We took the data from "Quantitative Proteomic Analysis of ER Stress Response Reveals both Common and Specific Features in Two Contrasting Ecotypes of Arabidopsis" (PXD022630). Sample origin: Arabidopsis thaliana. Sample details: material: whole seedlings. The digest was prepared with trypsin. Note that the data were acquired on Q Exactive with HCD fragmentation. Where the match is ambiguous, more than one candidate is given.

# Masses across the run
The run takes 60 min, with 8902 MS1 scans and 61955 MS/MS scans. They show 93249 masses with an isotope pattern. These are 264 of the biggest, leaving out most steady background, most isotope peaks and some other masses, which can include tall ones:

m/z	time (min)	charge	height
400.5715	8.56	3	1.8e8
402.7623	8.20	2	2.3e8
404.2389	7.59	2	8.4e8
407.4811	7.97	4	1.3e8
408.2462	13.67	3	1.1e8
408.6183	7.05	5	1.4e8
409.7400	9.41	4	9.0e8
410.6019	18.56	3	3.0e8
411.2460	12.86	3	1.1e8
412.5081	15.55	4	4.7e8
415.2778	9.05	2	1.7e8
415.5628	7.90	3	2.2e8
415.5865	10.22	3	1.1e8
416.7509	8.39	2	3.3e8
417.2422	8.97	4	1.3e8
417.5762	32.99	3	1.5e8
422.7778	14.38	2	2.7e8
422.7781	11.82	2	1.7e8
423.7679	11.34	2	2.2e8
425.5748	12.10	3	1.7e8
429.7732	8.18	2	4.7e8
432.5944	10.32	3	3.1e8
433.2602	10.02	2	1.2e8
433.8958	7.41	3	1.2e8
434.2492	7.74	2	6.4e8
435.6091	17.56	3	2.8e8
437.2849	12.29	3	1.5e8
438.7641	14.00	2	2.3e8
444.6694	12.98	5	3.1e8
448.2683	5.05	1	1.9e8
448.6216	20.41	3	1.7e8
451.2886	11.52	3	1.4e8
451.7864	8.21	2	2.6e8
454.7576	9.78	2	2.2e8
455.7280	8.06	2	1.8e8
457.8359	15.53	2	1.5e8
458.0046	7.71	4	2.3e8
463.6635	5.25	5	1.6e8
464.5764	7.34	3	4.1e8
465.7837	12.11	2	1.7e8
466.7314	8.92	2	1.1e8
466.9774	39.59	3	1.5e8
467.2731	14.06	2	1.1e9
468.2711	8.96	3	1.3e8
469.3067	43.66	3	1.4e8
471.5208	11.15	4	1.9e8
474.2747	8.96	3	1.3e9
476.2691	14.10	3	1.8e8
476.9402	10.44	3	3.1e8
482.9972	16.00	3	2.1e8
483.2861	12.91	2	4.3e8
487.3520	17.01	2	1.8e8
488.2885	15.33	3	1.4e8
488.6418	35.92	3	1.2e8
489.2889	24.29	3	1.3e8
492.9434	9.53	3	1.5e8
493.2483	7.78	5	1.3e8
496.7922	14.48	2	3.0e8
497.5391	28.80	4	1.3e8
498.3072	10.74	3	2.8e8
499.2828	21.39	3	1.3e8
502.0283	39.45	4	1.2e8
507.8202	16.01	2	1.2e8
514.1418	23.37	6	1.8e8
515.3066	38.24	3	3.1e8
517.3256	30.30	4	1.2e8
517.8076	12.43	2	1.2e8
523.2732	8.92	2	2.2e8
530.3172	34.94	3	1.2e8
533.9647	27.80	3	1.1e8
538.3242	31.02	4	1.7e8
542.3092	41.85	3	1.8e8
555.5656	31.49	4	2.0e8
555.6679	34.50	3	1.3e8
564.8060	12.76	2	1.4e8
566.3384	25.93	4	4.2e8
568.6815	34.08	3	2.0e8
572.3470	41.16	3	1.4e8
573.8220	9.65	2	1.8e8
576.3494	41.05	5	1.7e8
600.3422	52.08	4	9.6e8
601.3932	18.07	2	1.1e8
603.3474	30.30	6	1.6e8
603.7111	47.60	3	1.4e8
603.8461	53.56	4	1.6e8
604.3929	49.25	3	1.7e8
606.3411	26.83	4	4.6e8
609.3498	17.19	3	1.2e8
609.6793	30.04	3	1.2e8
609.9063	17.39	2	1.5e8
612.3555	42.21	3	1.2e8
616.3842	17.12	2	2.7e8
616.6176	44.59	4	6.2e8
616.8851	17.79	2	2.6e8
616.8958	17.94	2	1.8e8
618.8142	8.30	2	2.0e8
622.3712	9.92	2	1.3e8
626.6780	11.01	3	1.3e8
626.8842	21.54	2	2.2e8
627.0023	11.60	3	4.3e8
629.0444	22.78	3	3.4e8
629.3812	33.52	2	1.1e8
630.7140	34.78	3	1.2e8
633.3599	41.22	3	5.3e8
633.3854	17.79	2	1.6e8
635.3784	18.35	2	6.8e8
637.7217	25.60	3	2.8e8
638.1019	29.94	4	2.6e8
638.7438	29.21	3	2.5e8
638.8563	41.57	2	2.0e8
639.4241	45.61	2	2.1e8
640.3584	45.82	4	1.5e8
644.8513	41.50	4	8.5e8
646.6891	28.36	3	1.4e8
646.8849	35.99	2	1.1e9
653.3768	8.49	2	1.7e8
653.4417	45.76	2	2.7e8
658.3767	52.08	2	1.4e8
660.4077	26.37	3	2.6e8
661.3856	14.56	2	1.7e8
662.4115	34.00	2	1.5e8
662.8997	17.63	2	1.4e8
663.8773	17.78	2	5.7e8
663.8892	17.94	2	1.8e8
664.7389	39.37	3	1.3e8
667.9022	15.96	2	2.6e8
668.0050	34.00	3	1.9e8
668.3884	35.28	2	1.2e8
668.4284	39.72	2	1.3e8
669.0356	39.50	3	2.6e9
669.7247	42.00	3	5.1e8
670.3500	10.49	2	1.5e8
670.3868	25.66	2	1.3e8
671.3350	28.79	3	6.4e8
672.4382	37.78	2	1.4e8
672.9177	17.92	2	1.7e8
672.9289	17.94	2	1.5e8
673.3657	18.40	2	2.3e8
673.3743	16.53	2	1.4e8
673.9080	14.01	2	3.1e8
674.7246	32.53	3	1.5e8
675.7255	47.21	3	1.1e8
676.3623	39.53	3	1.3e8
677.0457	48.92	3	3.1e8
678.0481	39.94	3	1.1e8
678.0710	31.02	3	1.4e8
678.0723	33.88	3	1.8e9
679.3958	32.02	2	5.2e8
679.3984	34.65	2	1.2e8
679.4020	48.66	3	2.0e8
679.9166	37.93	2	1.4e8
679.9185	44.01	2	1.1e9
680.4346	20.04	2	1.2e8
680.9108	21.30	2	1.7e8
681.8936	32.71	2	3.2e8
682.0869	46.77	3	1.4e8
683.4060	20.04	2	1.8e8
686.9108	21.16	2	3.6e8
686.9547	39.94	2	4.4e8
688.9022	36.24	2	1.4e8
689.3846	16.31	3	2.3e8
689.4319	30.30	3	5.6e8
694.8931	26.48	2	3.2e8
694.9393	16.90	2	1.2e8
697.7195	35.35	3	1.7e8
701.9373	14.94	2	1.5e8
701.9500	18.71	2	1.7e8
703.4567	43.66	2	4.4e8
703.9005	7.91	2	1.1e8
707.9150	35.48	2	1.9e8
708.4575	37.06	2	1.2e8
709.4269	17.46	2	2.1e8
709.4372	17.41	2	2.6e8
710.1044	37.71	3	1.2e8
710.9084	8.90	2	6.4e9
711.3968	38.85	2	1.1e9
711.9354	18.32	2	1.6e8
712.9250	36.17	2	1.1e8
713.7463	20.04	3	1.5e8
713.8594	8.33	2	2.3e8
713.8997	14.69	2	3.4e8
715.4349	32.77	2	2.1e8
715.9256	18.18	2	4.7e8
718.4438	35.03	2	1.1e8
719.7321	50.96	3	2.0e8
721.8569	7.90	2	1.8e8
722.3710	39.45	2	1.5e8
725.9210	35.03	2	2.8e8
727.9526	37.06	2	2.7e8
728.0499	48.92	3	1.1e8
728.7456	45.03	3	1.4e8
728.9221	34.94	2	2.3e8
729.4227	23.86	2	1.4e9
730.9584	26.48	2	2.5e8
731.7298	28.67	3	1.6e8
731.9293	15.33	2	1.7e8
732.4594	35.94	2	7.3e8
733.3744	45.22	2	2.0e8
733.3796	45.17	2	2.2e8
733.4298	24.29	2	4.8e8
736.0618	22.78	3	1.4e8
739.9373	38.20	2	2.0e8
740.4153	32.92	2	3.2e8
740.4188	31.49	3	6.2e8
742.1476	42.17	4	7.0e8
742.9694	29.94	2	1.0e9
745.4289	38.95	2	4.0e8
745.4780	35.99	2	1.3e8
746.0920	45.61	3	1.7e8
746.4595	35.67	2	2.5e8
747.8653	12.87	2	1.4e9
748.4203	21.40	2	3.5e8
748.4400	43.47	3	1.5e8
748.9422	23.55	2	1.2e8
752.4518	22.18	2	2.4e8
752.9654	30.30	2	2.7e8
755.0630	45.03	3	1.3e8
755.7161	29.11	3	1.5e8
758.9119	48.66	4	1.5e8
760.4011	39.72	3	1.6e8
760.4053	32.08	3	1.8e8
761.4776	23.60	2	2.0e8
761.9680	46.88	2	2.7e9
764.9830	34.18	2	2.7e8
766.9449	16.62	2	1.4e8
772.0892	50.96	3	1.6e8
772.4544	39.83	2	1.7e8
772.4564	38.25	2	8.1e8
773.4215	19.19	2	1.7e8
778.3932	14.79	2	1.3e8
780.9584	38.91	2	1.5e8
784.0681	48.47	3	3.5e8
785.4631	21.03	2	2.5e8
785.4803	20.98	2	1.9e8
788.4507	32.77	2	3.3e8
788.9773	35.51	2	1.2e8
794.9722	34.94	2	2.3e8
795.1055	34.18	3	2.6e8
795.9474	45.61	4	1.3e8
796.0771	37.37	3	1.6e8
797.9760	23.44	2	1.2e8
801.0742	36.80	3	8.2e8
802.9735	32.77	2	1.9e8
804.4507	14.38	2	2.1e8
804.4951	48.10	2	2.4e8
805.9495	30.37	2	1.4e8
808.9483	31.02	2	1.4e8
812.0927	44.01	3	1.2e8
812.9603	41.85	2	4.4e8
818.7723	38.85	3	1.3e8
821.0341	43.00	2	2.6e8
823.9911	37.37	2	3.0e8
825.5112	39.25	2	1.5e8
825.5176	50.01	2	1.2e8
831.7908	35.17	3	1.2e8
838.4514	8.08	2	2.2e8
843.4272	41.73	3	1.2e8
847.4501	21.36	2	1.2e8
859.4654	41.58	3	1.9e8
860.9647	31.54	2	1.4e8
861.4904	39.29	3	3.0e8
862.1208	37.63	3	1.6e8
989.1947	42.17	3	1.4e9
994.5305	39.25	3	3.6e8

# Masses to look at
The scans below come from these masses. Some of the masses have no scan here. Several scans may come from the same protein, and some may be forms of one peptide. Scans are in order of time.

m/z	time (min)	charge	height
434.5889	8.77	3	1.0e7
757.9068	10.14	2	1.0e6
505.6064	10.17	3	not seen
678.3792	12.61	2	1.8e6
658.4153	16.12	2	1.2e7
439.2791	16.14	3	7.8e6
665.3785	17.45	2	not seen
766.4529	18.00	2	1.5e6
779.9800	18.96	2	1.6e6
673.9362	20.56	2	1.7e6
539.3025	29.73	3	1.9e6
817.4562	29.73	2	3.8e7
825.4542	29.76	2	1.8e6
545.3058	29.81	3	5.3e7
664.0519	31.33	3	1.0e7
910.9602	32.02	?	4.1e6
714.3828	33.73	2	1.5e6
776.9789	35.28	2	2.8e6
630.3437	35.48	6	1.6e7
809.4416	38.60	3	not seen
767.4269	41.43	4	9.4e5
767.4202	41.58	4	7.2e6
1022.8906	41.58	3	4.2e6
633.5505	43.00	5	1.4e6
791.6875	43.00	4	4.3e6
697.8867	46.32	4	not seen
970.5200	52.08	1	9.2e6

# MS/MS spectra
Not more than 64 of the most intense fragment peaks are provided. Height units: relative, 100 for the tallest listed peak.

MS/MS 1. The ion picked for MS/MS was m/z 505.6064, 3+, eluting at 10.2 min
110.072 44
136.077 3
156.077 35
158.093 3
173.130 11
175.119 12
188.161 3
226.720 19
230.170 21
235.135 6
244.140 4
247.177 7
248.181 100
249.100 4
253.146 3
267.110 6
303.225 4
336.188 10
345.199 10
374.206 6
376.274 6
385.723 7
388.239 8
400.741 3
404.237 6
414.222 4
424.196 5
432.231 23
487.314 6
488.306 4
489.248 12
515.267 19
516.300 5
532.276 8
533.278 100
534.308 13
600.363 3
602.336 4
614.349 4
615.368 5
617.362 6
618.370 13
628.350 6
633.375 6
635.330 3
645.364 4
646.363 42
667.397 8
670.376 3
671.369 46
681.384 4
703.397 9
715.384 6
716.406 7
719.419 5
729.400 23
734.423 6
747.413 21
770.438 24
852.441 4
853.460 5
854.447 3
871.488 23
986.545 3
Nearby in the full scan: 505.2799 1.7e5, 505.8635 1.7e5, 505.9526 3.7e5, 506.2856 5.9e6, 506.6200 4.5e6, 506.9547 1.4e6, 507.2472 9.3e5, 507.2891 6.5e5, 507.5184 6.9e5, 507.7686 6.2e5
Proposed peptide: (+229.16)-EIAGDAPSAPTTR
P(correct): 75%
Protein: Phosphatidate cytidylyltransferase 2 (CDS2, O49639), if the peptide is right
Interpreted peaks: 729.40 is y_7, 230.17 is tag ion, 175.12 is y_1, 715.38 is b_5, 614.35 is y_6-H2O, 158.09 is y_1-NH3, 600.36 is b_4

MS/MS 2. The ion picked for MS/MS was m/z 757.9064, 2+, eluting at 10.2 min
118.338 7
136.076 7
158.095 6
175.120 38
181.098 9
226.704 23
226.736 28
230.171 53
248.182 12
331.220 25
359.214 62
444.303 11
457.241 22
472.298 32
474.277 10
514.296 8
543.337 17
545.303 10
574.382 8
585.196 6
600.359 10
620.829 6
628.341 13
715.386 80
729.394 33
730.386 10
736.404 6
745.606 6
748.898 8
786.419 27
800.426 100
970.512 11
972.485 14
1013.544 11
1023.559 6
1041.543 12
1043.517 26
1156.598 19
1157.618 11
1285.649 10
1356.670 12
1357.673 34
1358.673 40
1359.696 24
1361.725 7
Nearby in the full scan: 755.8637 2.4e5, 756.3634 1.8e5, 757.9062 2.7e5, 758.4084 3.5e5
Proposed peptide: (+229.16)-EIAGDAPSAPTTR
P(correct): 90%
Protein: Phosphatidate cytidylyltransferase 2 (CDS2, O49639)
Interpreted peaks: 800.43 is y_8, 715.39 is b_5, 359.21 is b_1, 230.17 is tag ion, 175.12 is y_1, 729.39 is y_7, 472.30 is b_2, 786.42 is b_6, 1043.52 is y_11, 331.22 is a_1, 457.24 is y_4-NH3, 1156.60 is y_12, 543.34 is b_3, 972.49 is y_10, 1041.54 is b_9, 444.30 is a_2, 1157.62 is y_12 iso1, 970.51 is b_8, 1013.54 is a_9, 730.39 is y_7 iso1, 474.28 is y_4, 545.30 is y_5, 600.36 is b_4, 748.90 is precursor-H2O(2+), 158.10 is y_1-NH3

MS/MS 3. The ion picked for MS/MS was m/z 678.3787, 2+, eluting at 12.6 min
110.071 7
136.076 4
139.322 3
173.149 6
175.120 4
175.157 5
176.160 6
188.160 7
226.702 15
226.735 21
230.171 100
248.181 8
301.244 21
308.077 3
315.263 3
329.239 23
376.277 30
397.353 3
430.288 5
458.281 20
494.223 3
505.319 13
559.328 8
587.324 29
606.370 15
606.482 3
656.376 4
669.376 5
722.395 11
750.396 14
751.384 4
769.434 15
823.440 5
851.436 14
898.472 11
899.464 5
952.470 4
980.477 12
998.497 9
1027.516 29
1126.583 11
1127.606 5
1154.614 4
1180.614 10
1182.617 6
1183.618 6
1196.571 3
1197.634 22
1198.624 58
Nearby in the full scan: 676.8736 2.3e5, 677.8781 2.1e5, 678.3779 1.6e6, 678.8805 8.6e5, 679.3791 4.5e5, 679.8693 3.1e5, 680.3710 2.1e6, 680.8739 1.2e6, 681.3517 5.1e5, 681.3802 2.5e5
Proposed peptide: (+229.16)-VEEYTEK(+229.16)
P(correct): 90%
Protein: 4-hydroxy-tetrahydrodipicolinate synthase 1, chloroplastic (DHDPS1, Q9LZX6)
Interpreted peaks: 230.17 is tag ion, 376.28 is y_1, 1027.52 is y_6, 587.32 is b_3, 329.24 is b_1, 301.24 is a_1, 458.28 is b_2, 606.37 is y_3, 769.43 is y_4, 750.40 is b_4, 851.44 is b_5, 505.32 is y_2, 980.48 is b_6, 722.40 is a_4, 898.47 is y_5, 559.33 is a_3, 899.46 is y_5 iso1, 430.29 is a_2, 823.44 is a_5, 669.38 is precursor-H2O(2+), 136.08 is immonium Y

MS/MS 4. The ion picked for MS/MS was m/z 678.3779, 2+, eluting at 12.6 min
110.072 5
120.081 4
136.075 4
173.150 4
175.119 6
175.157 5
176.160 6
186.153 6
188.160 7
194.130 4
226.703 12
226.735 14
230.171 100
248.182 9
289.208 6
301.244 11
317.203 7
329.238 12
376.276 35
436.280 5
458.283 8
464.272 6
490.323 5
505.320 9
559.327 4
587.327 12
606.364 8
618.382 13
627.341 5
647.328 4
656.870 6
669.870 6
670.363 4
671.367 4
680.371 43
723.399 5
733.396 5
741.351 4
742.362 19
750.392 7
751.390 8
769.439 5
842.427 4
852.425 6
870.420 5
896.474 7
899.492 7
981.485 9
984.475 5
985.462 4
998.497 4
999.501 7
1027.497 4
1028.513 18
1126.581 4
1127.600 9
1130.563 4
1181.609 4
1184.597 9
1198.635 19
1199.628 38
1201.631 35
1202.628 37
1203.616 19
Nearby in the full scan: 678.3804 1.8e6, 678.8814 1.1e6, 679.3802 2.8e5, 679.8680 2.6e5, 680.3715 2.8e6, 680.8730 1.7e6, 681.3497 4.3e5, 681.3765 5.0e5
Same precursor as scan 3 and at about the same time. Recurring here: that scan's b_2, b_3, b_4, y_1, y_2, y_3, y_4 and y_6.
Proposed peptide: (+229.16)-VEEYTEK(+229.16)
P(correct): 90%
Protein: 4-hydroxy-tetrahydrodipicolinate synthase 1, chloroplastic (DHDPS1, Q9LZX6)
Interpreted peaks: 230.17 is tag ion, 376.28 is y_1, 587.33 is b_3, 329.24 is b_1, 301.24 is a_1, 505.32 is y_2, 458.28 is b_2, 606.36 is y_3, 750.39 is b_4, 669.87 is precursor-NH3(2+), 769.44 is y_4, 559.33 is a_3, 136.08 is immonium Y, 1027.50 is y_6, 670.36 is precursor-NH3(2+) iso1

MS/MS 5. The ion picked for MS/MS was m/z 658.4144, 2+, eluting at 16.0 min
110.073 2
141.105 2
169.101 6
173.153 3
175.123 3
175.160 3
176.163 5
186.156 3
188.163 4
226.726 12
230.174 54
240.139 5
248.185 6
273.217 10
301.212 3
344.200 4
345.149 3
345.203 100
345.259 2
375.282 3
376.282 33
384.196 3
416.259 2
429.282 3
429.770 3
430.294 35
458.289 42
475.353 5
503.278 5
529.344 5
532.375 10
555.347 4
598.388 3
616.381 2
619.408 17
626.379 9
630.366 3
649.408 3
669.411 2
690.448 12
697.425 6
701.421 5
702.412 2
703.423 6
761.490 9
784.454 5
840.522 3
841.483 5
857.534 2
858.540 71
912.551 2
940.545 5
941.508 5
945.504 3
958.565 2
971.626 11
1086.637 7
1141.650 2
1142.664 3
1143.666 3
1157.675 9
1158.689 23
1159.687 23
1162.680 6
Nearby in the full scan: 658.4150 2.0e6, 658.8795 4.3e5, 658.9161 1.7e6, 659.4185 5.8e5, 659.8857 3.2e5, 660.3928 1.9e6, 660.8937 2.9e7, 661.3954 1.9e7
Proposed peptide: (+229.16)-DIPAASGVK(+229.16)
P(correct): 99%
Protein: Plastidal glycolate/glycerate translocator 1, chloroplastic (PLGG1, Q9FVQ4)
Interpreted peaks: 345.20 is b_1, 858.54 is y_7, 230.17 is tag ion, 458.29 is b_2, 430.29 is a_2, 376.28 is y_1, 619.41 is y_4, 690.45 is y_5, 971.63 is y_8, 532.38 is y_3, 761.49 is y_6, 626.38 is b_4, 697.43 is b_5, 169.10 is int PA, 940.55 is b_8, 475.35 is y_2, 841.48 is b_7, 240.14 is int PAA, 784.45 is b_6, 555.35 is b_3, 598.39 is a_4, 429.77 is y_7(2+), 384.20 is int PAASG, 649.41 is precursor-H2O(2+), 840.52 is y_7-H2O, 141.11 is int PA-CO, 912.55 is a_8

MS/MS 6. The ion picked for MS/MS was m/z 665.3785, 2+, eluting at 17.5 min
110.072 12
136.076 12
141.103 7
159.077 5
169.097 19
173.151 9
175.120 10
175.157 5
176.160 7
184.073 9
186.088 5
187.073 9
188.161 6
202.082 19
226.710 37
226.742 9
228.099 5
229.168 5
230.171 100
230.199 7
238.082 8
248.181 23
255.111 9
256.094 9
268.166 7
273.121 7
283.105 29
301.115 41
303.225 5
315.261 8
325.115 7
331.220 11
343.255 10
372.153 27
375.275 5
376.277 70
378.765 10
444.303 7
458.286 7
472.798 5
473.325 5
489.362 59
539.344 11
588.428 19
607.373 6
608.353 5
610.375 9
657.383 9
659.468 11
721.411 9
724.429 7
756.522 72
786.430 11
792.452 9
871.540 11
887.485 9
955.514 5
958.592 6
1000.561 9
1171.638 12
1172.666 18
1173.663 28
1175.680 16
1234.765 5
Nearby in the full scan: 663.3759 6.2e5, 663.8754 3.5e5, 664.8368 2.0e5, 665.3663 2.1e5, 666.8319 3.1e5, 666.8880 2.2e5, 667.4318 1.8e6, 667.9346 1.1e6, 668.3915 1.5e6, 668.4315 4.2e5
Proposed peptide: (+42.01)-GSNASDPAVLK(+229.16)
P(correct): 99%
Protein: MATH domain-containing protein (At1g65150, A0A178WJD9)
Interpreted peaks: 230.17 is tag ion, 756.52 is y_5, 376.28 is y_1, 489.36 is y_2, 301.12 is b_3, 283.11 is b_3-H2O, 372.15 is b_4, 588.43 is y_3, 871.54 is y_6, 659.47 is y_4, 378.77 is y_5(2+), 187.07 is b_2, 273.12 is a_3, 268.17 is int PAV, 958.59 is y_7, 159.08 is a_2

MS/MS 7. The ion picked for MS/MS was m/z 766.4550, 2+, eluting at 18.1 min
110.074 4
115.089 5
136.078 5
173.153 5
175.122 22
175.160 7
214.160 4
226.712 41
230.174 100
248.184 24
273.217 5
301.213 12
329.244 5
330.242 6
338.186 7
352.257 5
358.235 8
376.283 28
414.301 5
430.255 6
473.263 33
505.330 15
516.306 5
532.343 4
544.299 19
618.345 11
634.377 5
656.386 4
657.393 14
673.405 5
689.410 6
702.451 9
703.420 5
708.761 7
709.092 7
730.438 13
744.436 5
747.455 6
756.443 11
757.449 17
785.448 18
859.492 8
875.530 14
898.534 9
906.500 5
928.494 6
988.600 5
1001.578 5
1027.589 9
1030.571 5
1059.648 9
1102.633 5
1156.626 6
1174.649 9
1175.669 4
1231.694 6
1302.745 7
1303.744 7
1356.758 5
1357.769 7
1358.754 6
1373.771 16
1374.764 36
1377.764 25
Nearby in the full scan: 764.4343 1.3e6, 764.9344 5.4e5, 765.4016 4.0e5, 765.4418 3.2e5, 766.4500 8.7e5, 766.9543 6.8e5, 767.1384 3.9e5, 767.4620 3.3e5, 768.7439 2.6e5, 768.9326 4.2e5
Proposed peptide: (+229.16)-AETSIQGGGLTIR
P(correct): 90%
Protein: At5g62910 (MQB2.23, Q9FM05)
Interpreted peaks: 230.17 is tag ion, 175.12 is y_1, 757.45 is precursor-H2O(2+), 301.21 is b_1, 618.35 is b_4, 898.53 is b_7-H2O, 859.49 is b_6, 1357.77 is b_12, 430.26 is b_2, 1231.69 is y_12, 1358.75 is b_12 iso1, 273.22 is a_1, 1030.57 is b_9, 1001.58 is y_10, 1102.63 is y_11, 673.41 is y_7, 656.39 is y_7-NH3

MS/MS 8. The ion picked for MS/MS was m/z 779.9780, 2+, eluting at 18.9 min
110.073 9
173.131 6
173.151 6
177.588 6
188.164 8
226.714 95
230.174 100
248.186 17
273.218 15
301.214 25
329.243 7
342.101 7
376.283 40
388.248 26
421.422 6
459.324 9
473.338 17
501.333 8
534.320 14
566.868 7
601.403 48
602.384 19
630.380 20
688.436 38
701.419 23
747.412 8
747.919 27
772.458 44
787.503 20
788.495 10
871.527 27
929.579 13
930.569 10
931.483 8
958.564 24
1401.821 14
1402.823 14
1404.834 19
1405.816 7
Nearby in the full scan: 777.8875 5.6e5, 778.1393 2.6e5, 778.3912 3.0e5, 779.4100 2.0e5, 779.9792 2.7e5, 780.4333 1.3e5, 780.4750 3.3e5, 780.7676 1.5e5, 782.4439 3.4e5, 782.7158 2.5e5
Proposed peptide: (+229.16)-ASIEAAVSPQK(+229.16)
P(correct): 99%
Protein: Uncharacterized protein (AXX17_At3g44550, A0A178V8C7)
Interpreted peaks: 230.17 is tag ion, 601.40 is y_3, 772.46 is b_6, 376.28 is y_1, 688.44 is y_4, 871.53 is b_7, 388.25 is b_2, 301.21 is b_1, 958.56 is b_8, 701.42 is b_5, 787.50 is y_5, 630.38 is b_4, 602.38 is a_4, 473.34 is a_3, 273.22 is a_1, 929.58 is y_7, 930.57 is a_8, 788.50 is y_5 iso1, 501.33 is b_3

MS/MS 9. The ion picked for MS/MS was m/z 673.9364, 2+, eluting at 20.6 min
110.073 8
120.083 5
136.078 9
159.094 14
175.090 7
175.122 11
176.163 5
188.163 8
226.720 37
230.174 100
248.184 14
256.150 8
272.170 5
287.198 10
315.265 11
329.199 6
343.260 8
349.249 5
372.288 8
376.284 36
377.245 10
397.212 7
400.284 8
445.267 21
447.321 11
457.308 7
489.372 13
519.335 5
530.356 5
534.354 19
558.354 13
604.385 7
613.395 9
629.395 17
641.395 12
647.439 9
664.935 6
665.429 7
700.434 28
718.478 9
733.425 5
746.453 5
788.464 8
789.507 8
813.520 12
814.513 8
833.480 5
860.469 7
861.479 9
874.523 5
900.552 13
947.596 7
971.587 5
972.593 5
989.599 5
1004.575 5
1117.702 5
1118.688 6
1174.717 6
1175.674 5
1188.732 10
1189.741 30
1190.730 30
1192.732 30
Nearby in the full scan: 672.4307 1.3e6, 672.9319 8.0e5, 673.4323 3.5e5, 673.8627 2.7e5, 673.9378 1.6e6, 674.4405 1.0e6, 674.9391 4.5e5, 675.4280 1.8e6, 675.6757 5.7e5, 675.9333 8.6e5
Proposed peptide: (+229.16)-GLGTAALSAK(+229.16)
P(correct): 99%
Protein: Plastidal glycolate/glycerate translocator 1, chloroplastic (PLGG1, Q9FVQ4)
Interpreted peaks: 230.17 is tag ion, 376.28 is y_1, 700.43 is b_6, 534.35 is y_3, 629.40 is b_5, 558.35 is b_4, 900.55 is b_8, 813.52 is b_7, 447.32 is y_2, 287.20 is b_1, 718.48 is y_5, 647.44 is y_4, 400.28 is b_2, 814.51 is b_7 iso1, 789.51 is y_6, 372.29 is a_2, 947.60 is y_8, 665.43 is precursor-NH3(2+), 457.31 is b_3, 664.94 is precursor-H2O(2+), 972.59 is b_9 iso1, 971.59 is b_9, 530.36 is a_4, 272.17 is int LGT

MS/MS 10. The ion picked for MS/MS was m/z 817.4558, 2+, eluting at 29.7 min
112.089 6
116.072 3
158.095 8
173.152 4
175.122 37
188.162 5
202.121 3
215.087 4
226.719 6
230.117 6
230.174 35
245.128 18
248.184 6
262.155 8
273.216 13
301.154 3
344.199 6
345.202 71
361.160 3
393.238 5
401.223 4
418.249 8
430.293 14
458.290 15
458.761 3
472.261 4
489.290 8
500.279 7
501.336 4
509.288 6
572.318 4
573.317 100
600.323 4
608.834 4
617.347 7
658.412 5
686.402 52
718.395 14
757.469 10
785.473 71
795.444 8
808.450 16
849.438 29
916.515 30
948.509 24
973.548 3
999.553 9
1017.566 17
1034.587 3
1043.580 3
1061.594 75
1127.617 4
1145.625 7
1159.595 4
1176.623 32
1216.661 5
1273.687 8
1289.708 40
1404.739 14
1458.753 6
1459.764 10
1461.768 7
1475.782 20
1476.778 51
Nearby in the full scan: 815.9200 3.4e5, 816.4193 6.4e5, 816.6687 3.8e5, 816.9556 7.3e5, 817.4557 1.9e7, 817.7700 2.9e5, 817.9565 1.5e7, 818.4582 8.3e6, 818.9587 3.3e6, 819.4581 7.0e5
Proposed peptide: (+229.16)-DIDLVMTQAGVSR
P(correct): 99%
Protein: Nascent polypeptide-associated complex subunit alpha-like protein 2 (At3g49470, Q94JX9) (or a close relative)
Interpreted peaks: 573.32 is b_3, 1061.59 is y_10, 345.20 is b_1, 785.47 is b_5, 686.40 is b_4, 1289.71 is y_12, 175.12 is y_1, 230.17 is tag ion, 1176.62 is y_11, 916.52 is b_6, 849.44 is y_8, 948.51 is y_9, 245.13 is y_2-NH3, 1017.57 is b_7, 808.45 is precursor-H2O(2+), 458.29 is b_2, 718.40 is y_7, 430.29 is a_2, 757.47 is a_5, 999.55 is b_7-H2O, 489.29 is y_5, 1273.69 is b_10, 158.10 is y_1-NH3, 262.16 is y_2, 418.25 is y_4, 1145.63 is b_8, 617.35 is y_6, 112.09 is immonium R-NH3, 230.12 is int TQ, 344.20 is y_3-NH3, 658.41 is a_4, 1216.66 is b_9, 472.26 is y_5-NH3, 1159.60 is y_11-NH3, 401.22 is y_4-NH3, 600.32 is y_6-NH3, 1127.62 is b_8-H2O, 1043.58 is y_10-H2O, 202.12 is int TQ-CO, 361.16 is int MTQ, 301.15 is int TQA

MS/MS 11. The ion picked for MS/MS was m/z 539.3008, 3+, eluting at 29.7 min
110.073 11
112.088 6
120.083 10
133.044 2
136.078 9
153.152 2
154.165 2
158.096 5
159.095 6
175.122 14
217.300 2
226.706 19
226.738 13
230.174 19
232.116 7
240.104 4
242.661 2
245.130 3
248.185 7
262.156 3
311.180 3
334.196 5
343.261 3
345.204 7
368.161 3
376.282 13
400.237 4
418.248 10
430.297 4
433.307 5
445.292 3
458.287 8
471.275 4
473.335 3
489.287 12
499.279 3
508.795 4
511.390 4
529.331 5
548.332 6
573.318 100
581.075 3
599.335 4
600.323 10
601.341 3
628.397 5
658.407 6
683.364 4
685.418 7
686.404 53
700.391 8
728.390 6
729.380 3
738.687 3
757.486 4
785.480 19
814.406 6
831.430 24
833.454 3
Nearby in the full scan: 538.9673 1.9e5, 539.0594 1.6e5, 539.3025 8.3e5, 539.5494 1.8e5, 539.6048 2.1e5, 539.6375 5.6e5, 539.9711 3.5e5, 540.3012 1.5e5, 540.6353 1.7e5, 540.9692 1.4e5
Proposed peptide: not identified

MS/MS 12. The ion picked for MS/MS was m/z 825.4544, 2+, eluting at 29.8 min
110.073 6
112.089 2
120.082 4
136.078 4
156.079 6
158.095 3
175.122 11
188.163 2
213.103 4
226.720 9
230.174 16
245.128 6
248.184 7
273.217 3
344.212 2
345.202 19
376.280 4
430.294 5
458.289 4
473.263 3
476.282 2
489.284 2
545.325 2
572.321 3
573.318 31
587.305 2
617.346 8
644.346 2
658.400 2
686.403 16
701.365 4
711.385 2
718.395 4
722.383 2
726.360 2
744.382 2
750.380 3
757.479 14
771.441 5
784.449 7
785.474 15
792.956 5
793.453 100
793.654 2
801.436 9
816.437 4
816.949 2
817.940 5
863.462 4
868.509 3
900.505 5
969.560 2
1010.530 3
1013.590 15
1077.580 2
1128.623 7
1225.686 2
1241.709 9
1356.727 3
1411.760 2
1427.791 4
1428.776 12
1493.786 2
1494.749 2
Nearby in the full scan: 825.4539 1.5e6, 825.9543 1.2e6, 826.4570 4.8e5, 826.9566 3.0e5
Relative to scan 10, this peptide measures about 16.00 Da heavier. Shared peaks include scan 10's b_2, b_3, b_4, b_5, y_1, y_5, y_6 and y_7. Shifted by that mass: that scan's y_10 to 1077.58.
Proposed peptide: (+229.16)-DIDLVM(+15.99)TQAGVSR
P(correct): 99%
Protein: Nascent polypeptide-associated complex subunit alpha-like protein 2 (At3g49470, Q94JX9) (or a close relative)
Interpreted peaks: 793.45 is precursor-CH4SO(2+), 573.32 is b_3, 345.20 is b_1, 230.17 is tag ion, 686.40 is b_4, 1013.59 is y_10-CH4SO, 785.47 is b_5, 757.48 is a_5, 175.12 is y_1, 1241.71 is y_12-CH4SO, 801.44 is y_8-CH4SO, 617.35 is y_6, 1128.62 is y_11-CH4SO, 245.13 is y_2-NH3, 900.51 is y_9-CH4SO, 430.29 is a_2, 458.29 is b_2, 718.40 is y_7, 701.37 is y_7-NH3, 158.10 is y_1-NH3, 868.51 is b_6-CH4SO, 489.28 is y_5, 1077.58 is y_10, 545.33 is a_3, 112.09 is immonium R-NH3, 658.40 is a_4, 1225.69 is b_10-CH4SO, 969.56 is b_7-CH4SO, 644.35 is y_12-H2O(2+)

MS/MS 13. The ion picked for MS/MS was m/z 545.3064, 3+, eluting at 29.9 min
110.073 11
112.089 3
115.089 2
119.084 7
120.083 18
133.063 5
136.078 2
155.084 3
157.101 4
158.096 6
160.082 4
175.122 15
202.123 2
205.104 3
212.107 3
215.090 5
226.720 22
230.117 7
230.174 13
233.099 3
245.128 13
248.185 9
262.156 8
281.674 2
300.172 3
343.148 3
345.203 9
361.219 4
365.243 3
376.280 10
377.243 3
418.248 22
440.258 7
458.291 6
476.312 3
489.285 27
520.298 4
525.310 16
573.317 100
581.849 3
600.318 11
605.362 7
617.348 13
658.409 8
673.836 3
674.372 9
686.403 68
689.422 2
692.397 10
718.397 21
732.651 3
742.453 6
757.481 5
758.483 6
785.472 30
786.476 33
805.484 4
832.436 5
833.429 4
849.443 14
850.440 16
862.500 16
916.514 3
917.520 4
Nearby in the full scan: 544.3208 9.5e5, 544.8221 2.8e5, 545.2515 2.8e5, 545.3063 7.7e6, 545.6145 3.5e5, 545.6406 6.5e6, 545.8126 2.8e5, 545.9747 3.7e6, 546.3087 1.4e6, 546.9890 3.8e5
The same neutral mass as scan 10, at another charge and at about the same time. Shared peaks include scan 10's b_6, y_1, y_2, y_4, y_5, y_6, y_7 and y_8.
Proposed peptide: (+229.16)-DIDLVMTQAGVSR
P(correct): 99%
Protein: Nascent polypeptide-associated complex subunit alpha-like protein 2 (At3g49470, Q94JX9) (or a close relative)
Interpreted peaks: 573.32 is b_3, 686.40 is b_4, 785.47 is b_5, 489.29 is y_5, 418.25 is y_4, 718.40 is y_7, 175.12 is y_1, 849.44 is y_8, 245.13 is y_2-NH3, 617.35 is y_6, 230.17 is tag ion, 600.32 is y_6-NH3, 345.20 is b_1, 658.41 is a_4, 262.16 is y_2, 230.12 is int TQ, 158.10 is y_1-NH3, 458.29 is b_2, 757.48 is a_5, 215.09 is int MT-H2O, 157.10 is int GV, 917.52 is b_6 iso1, 916.51 is b_6, 233.10 is int MT, 212.11 is int TQ-H2O, 112.09 is immonium R-NH3, 205.10 is int MT-CO, 300.17 is y_6-H2O(2+), 202.12 is int TQ-CO

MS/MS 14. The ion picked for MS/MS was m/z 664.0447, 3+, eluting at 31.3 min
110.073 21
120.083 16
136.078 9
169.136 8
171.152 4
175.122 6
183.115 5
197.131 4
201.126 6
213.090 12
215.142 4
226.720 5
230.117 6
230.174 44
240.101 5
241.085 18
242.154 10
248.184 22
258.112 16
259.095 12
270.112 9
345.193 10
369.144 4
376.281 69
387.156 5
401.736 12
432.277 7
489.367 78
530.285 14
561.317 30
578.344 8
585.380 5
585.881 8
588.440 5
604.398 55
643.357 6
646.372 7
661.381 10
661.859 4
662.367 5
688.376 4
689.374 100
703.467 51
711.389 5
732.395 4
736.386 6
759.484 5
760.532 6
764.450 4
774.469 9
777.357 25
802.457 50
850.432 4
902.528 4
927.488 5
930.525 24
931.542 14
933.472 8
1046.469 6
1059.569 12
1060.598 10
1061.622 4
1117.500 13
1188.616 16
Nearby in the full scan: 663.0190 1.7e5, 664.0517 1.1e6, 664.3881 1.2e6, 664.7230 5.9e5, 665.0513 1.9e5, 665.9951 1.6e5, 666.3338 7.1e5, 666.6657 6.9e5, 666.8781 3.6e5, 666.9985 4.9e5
Proposed peptide: (+229.16)-TTEQLQEEVVDLK(+229.16)
P(correct): 99%
Protein: Large ribosomal subunit protein uL29c (RPL29, Q9FJP3)
Interpreted peaks: 689.37 is b_4, 489.37 is y_2, 376.28 is y_1, 604.40 is y_3, 703.47 is y_4, 802.46 is b_5, 230.17 is tag ion, 561.32 is b_3, 930.53 is b_6, 241.09 is int EE-H2O, 1188.62 is b_8, 258.11 is int EQ, 931.54 is b_6 iso1, 1059.57 is b_7, 259.10 is int EE, 242.15 is int QL, 661.38 is a_4, 774.47 is a_5, 432.28 is b_2, 230.12 is int EQ-CO, 387.16 is int QEE, 240.10 is int EQ-H2O, 369.14 is int QEE-H2O, 902.53 is a_6

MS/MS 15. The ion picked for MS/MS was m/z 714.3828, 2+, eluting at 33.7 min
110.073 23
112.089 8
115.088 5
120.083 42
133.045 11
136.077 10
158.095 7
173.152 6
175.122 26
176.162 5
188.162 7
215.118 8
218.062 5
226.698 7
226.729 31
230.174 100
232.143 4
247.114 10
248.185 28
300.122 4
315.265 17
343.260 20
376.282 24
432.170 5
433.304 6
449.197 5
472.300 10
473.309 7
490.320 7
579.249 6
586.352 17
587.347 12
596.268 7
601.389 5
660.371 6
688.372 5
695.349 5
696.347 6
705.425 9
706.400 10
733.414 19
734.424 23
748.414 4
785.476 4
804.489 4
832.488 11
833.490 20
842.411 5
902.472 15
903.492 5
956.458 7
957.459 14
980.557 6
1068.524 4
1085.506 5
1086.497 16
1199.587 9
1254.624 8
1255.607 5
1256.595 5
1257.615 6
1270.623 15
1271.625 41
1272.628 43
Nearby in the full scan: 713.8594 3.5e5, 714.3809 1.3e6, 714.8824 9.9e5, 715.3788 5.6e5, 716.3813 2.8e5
Proposed peptide: (+229.16)-LENFVFGC(+57.02)GR
P(correct): 99%
Protein: Putative aspartyl protease (Q8L9B3)
Interpreted peaks: 230.17 is tag ion, 120.08 is immonium F, 175.12 is y_1, 343.26 is b_1, 733.41 is b_4, 586.35 is b_3, 315.27 is a_1, 587.35 is b_3 iso1, 832.49 is b_5, 133.05 is immonium C(cam), 472.30 is b_2, 705.43 is a_4, 112.09 is immonium R-NH3, 215.12 is y_2-NH3, 473.31 is b_2 iso1, 158.10 is y_1-NH3, 596.27 is y_5, 956.46 is y_8, 579.25 is y_5-NH3, 449.20 is y_4, 842.41 is y_7, 695.35 is y_6, 432.17 is y_4-NH3, 1085.51 is y_9, 804.49 is a_5, 232.14 is y_2

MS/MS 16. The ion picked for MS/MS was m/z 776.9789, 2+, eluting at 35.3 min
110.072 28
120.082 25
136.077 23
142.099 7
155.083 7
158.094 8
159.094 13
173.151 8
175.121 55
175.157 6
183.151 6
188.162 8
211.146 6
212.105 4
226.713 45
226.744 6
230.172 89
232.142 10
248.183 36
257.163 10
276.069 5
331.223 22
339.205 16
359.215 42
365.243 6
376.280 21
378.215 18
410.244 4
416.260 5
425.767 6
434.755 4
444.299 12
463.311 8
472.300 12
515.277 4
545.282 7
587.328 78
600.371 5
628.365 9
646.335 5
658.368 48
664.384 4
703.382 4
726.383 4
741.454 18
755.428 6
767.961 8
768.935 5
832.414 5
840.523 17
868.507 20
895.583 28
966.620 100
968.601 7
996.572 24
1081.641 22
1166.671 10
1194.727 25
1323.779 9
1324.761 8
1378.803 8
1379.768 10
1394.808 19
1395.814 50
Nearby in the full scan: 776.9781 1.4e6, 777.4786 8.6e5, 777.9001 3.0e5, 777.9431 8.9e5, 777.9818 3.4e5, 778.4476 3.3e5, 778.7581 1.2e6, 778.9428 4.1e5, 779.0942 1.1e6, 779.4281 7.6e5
Proposed peptide: (+229.16)-EIDAPLQIGIVR
P(correct): 99%
Protein: Uncharacterized protein (AXX17_At3g44550, A0A178V8C7)
Interpreted peaks: 966.62 is y_9, 230.17 is tag ion, 587.33 is b_3, 175.12 is y_1, 658.37 is b_4, 359.22 is b_1, 895.58 is y_8, 1194.73 is y_11, 996.57 is b_7, 1081.64 is y_10, 331.22 is a_1, 868.51 is b_6, 339.21 is int PLQ, 472.30 is b_2, 444.30 is y_4, 1166.67 is b_9, 257.16 is y_2-NH3, 767.96 is precursor-H2O(2+), 158.09 is y_1-NH3, 211.15 is int PL, 183.15 is int PL-CO, 755.43 is b_5, 410.24 is int APLQ

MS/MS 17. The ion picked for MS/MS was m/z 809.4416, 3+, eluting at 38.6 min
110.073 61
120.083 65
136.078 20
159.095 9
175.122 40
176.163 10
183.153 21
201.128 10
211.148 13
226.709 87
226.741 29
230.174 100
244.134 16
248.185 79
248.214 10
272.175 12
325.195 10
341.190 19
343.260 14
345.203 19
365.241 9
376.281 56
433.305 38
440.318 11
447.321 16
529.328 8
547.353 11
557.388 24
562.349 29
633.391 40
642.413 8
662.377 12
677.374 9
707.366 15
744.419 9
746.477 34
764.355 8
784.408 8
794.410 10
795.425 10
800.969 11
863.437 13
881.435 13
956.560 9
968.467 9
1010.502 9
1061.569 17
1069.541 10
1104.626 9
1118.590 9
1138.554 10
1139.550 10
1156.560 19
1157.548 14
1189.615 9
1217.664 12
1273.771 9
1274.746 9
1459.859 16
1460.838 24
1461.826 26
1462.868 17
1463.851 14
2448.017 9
Proposed peptide: (+229.16)-N(+0.98)NTFSSSTSPINSLLAEGK(+229.16)
P(correct): 98%
Protein: Uncharacterized protein (AXX17_At3g44550, A0A178V8C7)
Interpreted peaks: 230.17 is tag ion, 120.08 is immonium F, 376.28 is y_1, 633.39 is y_4, 433.31 is y_2, 746.48 is y_5, 562.35 is y_3, 345.20 is b_1, 1156.56 is b_9, 707.37 is b_4, 1157.55 is b_9 iso1, 863.44 is b_6-H2O, 881.44 is b_6, 794.41 is b_5, 1139.55 is b_9-H2O iso1, 325.20 is int PIN, 795.43 is b_5 iso1, 1069.54 is b_8, 1138.55 is b_9-H2O, 968.47 is b_7

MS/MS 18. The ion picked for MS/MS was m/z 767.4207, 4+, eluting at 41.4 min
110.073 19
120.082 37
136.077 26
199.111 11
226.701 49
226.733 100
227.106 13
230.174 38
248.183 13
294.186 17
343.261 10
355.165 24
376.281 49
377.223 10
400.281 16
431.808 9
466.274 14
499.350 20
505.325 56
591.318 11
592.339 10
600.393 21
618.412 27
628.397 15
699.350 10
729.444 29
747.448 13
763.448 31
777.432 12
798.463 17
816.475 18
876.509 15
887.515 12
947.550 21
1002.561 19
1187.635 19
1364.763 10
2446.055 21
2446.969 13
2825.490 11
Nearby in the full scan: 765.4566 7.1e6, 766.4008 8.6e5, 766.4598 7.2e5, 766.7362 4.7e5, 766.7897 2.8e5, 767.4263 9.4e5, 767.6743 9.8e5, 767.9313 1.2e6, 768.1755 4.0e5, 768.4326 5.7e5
Proposed peptide: (+229.16)-AVVTESADGQPEQPPVTAIAEELEK(+229.16)
P(correct): 99%
Protein: Nascent polypeptide-associated complex subunit alpha-like protein 2 (At3g49470, Q94JX9)
Interpreted peaks: 505.33 is y_2, 376.28 is y_1, 230.17 is tag ion, 763.45 is y_12(2+), 729.44 is b_5, 618.41 is y_3, 355.17 is int QPE, 600.39 is b_4, 947.55 is y_6, 499.35 is b_3, 1187.64 is b_10, 816.48 is b_6, 294.19 is int PPV, 798.46 is b_6-H2O, 400.28 is b_2, 876.51 is y_5, 466.27 is int PPVTA, 227.11 is int PE, 747.45 is y_4, 887.52 is b_7, 199.11 is int PE-CO

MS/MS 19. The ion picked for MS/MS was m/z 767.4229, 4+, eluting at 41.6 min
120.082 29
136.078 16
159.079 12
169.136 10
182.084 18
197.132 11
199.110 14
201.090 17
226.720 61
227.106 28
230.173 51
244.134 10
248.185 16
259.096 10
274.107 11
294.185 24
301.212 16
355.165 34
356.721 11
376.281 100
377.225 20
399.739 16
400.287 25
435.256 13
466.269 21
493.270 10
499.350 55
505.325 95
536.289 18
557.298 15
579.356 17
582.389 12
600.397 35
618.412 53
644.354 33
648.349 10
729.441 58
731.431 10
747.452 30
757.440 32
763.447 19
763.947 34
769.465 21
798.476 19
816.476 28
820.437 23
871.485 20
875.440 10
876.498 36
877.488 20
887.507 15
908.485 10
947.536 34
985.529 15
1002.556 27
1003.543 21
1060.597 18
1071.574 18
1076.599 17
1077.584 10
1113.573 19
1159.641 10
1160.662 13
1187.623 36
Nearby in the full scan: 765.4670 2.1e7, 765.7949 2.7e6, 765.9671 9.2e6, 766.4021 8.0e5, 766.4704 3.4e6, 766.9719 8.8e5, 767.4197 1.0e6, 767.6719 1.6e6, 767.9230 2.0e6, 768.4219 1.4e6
Same precursor as scan 18 and at about the same time. Recurring here: that scan's b_10, y_1, y_2, y_3, y_4, y_5, y_6 and y_12(2+).
Proposed peptide: (+229.16)-AVVTESADGQPEQPPVTAIAEELEK(+229.16)
P(correct): 99%
Protein: Nascent polypeptide-associated complex subunit alpha-like protein 2 (At3g49470, Q94JX9)
Interpreted peaks: 376.28 is y_1, 505.33 is y_2, 729.44 is b_5, 499.35 is b_3, 618.41 is y_3, 230.17 is tag ion, 876.50 is y_5, 1187.62 is b_10, 600.40 is b_4, 355.17 is int QPE, 763.95 is y_12(2+) iso1, 947.54 is y_6, 747.45 is y_4, 816.48 is b_6, 227.11 is int PE, 1002.56 is b_8, 400.29 is b_2, 294.19 is int PPV, 1003.54 is b_8 iso1, 466.27 is int PPVTA, 877.49 is y_5 iso1, 798.48 is b_6-H2O, 763.45 is y_12(2+), 201.09 is int AE, 579.36 is int PPVTAI, 301.21 is b_1, 887.51 is b_7, 199.11 is int PE-CO, 1160.66 is a_10 iso1, 582.39 is b_4-H2O, 159.08 is int SA, 274.11 is int SAD, 197.13 is int PV, 648.35 is int PEQPPV, 169.14 is int PV-CO, 259.10 is int EE, 1159.64 is a_10

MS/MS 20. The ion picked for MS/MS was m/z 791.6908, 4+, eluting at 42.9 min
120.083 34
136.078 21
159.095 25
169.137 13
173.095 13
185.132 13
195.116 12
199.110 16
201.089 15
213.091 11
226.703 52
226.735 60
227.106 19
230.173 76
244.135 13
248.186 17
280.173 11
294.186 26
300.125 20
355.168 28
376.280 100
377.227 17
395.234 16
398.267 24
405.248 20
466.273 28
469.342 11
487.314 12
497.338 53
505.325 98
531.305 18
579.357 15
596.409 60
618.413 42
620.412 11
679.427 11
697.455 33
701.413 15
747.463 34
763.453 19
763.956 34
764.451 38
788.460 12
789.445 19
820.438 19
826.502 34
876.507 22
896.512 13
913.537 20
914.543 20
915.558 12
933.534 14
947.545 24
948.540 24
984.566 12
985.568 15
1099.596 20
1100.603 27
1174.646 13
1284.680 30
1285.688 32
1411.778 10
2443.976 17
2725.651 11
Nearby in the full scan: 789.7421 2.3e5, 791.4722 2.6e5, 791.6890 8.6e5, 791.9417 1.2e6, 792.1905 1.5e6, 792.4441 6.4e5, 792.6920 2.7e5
Relative to scan 19, this peptide measures about 97.07 Da heavier. The peaks in common include that scan's y_1, y_2, y_3, y_4, y_5, y_6 and y_12(2+). Shifted by that mass: scan 19's b_3 to 596.41 (b_4 here), b_4 to 697.46 (b_5 here), b_5 to 826.50 (b_6 here), b_6 to 913.54 (b_7 here), b_7 to 984.57 (b_8 here).
Proposed peptide: (+229.16)-PAVVTESADGQPEQPPVTAIAEELEK(+229.16)
P(correct): 99%
Protein: Nascent polypeptide-associated complex subunit alpha-like protein 2 (At3g49470, Q94JX9)
Interpreted peaks: 376.28 is y_1, 505.33 is y_2, 230.17 is tag ion, 596.41 is b_4, 497.34 is b_3, 618.41 is y_3, 764.45 is y_12(2+) iso2, 747.46 is y_4, 826.50 is b_6, 763.96 is y_12(2+) iso1, 697.46 is b_5, 1285.69 is b_11 iso1, 1284.68 is b_11, 466.27 is int PPVTA, 355.17 is int QPE, 1100.60 is b_9 iso1, 294.19 is int PPV, 948.54 is y_6 iso1, 398.27 is b_2, 947.55 is y_6, 876.51 is y_5, 1099.60 is b_9, 914.54 is b_7 iso1, 913.54 is b_7, 763.45 is y_12(2+), 227.11 is int PE, 395.23 is int PPVT, 199.11 is int PE-CO, 579.36 is int PPVTAI, 201.09 is int AE, 185.13 is int AI, 173.10 is int TA, 487.31 is y_2-H2O, 195.12 is int PP, 984.57 is b_8, 915.56 is b_7 iso2, 469.34 is a_3

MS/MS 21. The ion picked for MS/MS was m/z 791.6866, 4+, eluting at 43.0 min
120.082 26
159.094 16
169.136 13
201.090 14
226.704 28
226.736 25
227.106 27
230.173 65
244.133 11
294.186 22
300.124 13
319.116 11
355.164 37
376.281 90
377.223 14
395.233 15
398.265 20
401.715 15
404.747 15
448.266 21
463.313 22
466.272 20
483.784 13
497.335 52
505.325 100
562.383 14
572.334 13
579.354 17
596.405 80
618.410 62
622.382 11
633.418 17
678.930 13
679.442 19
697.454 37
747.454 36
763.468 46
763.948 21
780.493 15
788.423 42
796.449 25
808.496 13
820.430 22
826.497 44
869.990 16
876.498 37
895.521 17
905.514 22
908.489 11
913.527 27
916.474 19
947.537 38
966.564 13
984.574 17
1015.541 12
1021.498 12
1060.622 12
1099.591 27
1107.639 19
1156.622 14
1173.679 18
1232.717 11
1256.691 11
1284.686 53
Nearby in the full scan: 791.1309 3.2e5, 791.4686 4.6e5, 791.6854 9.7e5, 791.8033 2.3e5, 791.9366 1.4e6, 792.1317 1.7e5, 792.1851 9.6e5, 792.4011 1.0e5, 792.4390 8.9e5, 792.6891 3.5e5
Same precursor as scan 20 and at about the same time. The peaks in common include that scan's b_9, b_11, y_1, y_2, y_3, y_4, y_5 and y_6.
Proposed peptide: (+229.16)-PAVVTESADGQPEQPPVTAIAEELEK(+229.16)
P(correct): 99%
Protein: Nascent polypeptide-associated complex subunit alpha-like protein 2 (At3g49470, Q94JX9)
Interpreted peaks: 505.33 is y_2, 376.28 is y_1, 596.41 is b_4, 230.17 is tag ion, 618.41 is y_3, 1284.69 is b_11, 497.34 is b_3, 826.50 is b_6, 947.54 is y_6, 355.16 is int QPE, 697.45 is b_5, 876.50 is y_5, 747.45 is y_4, 1099.59 is b_9, 227.11 is int PE, 913.53 is b_7, 294.19 is int PPV, 398.27 is b_2, 466.27 is int PPVTA, 679.44 is b_5-H2O, 579.35 is int PPVTAI, 984.57 is b_8, 895.52 is b_7-H2O, 395.23 is int PPVT, 201.09 is int AE, 1156.62 is b_10, 966.56 is b_8-H2O, 1060.62 is y_7, 1256.69 is a_11, 1232.72 is y_9

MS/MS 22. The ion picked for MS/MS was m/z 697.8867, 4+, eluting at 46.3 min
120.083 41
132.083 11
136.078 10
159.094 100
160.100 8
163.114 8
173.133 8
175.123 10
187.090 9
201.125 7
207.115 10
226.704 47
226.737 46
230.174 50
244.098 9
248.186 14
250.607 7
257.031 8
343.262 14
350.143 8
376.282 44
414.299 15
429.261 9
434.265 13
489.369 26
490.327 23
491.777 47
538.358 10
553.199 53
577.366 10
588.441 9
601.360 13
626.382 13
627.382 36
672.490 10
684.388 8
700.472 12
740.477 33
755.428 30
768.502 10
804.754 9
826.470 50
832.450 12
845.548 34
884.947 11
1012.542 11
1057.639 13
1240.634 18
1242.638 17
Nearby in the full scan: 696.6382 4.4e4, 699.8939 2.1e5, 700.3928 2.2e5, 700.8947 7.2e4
Proposed peptide: (+229.16)-IAPDEAWLSFDQEAFVLHNK(+229.16)
P(correct): 90%
Lower-ranked matches: (+229.16)-IAPDEAWLFFDQEASVLHNK(+229.16) - 5%
Protein: Methionyl-tRNA formyltransferase, mitochondrial (AT9943_LOCUS4780, A0A7G2E588)
Interpreted peaks, assuming the first: 159.09 is immonium W, 230.17 is tag ion, 826.47 is b_6, 376.28 is y_1, 120.08 is immonium F, 627.38 is y_3, 740.48 is y_4, 755.43 is b_5, 490.33 is y_2, 414.30 is b_2, 343.26 is b_1, 626.38 is b_4, 832.45 is y_12(2+), 1012.54 is b_7, 244.10 is int DQ, 173.13 is int LS-CO, 350.14 is int SFD, 160.10 is immonium W iso1, 201.13 is int LS

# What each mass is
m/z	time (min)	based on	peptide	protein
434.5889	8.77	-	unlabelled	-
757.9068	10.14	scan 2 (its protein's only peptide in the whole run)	(+229.16)-EIAGDAPSAPTTR	CDS2 (rests on one peptide)
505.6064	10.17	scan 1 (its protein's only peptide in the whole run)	(+229.16)-EIAGDAPSAPTTR (uncertain)	CDS2, if the peptide is right (rests on one peptide)
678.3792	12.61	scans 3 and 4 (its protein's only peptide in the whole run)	(+229.16)-VEEYTEK(+229.16)	DHDPS1 (rests on one peptide)
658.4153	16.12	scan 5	(+229.16)-DIPAASGVK(+229.16)	PLGG1
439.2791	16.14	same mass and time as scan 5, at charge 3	(+229.16)-DIPAASGVK(+229.16)	PLGG1
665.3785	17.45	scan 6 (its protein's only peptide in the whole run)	(+42.01)-GSNASDPAVLK(+229.16)	MATH domain-containing protein (A0A178WJD9) (rests on one peptide)
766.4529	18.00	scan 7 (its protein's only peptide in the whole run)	(+229.16)-AETSIQGGGLTIR	MQB2.23 (rests on one peptide)
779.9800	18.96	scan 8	(+229.16)-ASIEAAVSPQK(+229.16)	Uncharacterized protein (A0A178V8C7)
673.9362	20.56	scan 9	(+229.16)-GLGTAALSAK(+229.16)	PLGG1
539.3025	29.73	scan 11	unlabelled	-
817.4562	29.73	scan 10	(+229.16)-DIDLVMTQAGVSR	At3g49470 (or a close relative)
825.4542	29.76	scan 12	(+229.16)-DIDLVM(+15.99)TQAGVSR	At3g49470 (or a close relative)
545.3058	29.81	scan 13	(+229.16)-DIDLVMTQAGVSR	At3g49470 (or a close relative)
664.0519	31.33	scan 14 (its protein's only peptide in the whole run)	(+229.16)-TTEQLQEEVVDLK(+229.16)	RPL29 (rests on one peptide)
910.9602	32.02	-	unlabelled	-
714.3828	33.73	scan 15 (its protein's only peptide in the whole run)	(+229.16)-LENFVFGC(+57.02)GR	Putative aspartyl protease (Q8L9B3) (rests on one peptide)
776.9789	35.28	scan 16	(+229.16)-EIDAPLQIGIVR	Uncharacterized protein (A0A178V8C7)
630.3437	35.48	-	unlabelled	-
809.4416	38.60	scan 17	(+229.16)-N(+0.98)NTFSSSTSPINSLLAEGK(+229.16)	Uncharacterized protein (A0A178V8C7)
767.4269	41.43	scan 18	(+229.16)-AVVTESADGQPEQPPVTAIAEELEK(+229.16)	At3g49470
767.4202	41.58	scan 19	(+229.16)-AVVTESADGQPEQPPVTAIAEELEK(+229.16)	At3g49470
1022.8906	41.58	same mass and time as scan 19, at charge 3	(+229.16)-AVVTESADGQPEQPPVTAIAEELEK(+229.16)	At3g49470
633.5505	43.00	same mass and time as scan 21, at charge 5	(+229.16)-PAVVTESADGQPEQPPVTAIAEELEK(+229.16)	At3g49470
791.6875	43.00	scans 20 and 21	(+229.16)-PAVVTESADGQPEQPPVTAIAEELEK(+229.16)	At3g49470
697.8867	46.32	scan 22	(+229.16)-IAPDEAWLSFDQEAFVLHNK(+229.16)	Methionyl-tRNA formyltransferase, mitochondrial (A0A7G2E588)
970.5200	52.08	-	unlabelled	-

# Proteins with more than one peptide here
- Scans 5 and 9: 2 peptides of Plastidal glycolate/glycerate translocator 1, chloroplastic (PLGG1, Q9FVQ4). These scans cover residues 184-192 and 466-475 of its 512 residues.
- Scans 8, 16 and 17: 3 peptides of Uncharacterized protein (AXX17_At3g44550, A0A178V8C7). These scans cover residues 1316-1326, 1488-1499 and 1702-1720 of its 2221 residues.
- Scans 10, 12, 13, 18, 19, 20 and 21: 3 peptides of Nascent polypeptide-associated complex subunit alpha-like protein 2 (At3g49470, Q94JX9). These scans cover residues 5-30 and 182-194 of its 217 residues. 1 of the peptides could also come from a close relative.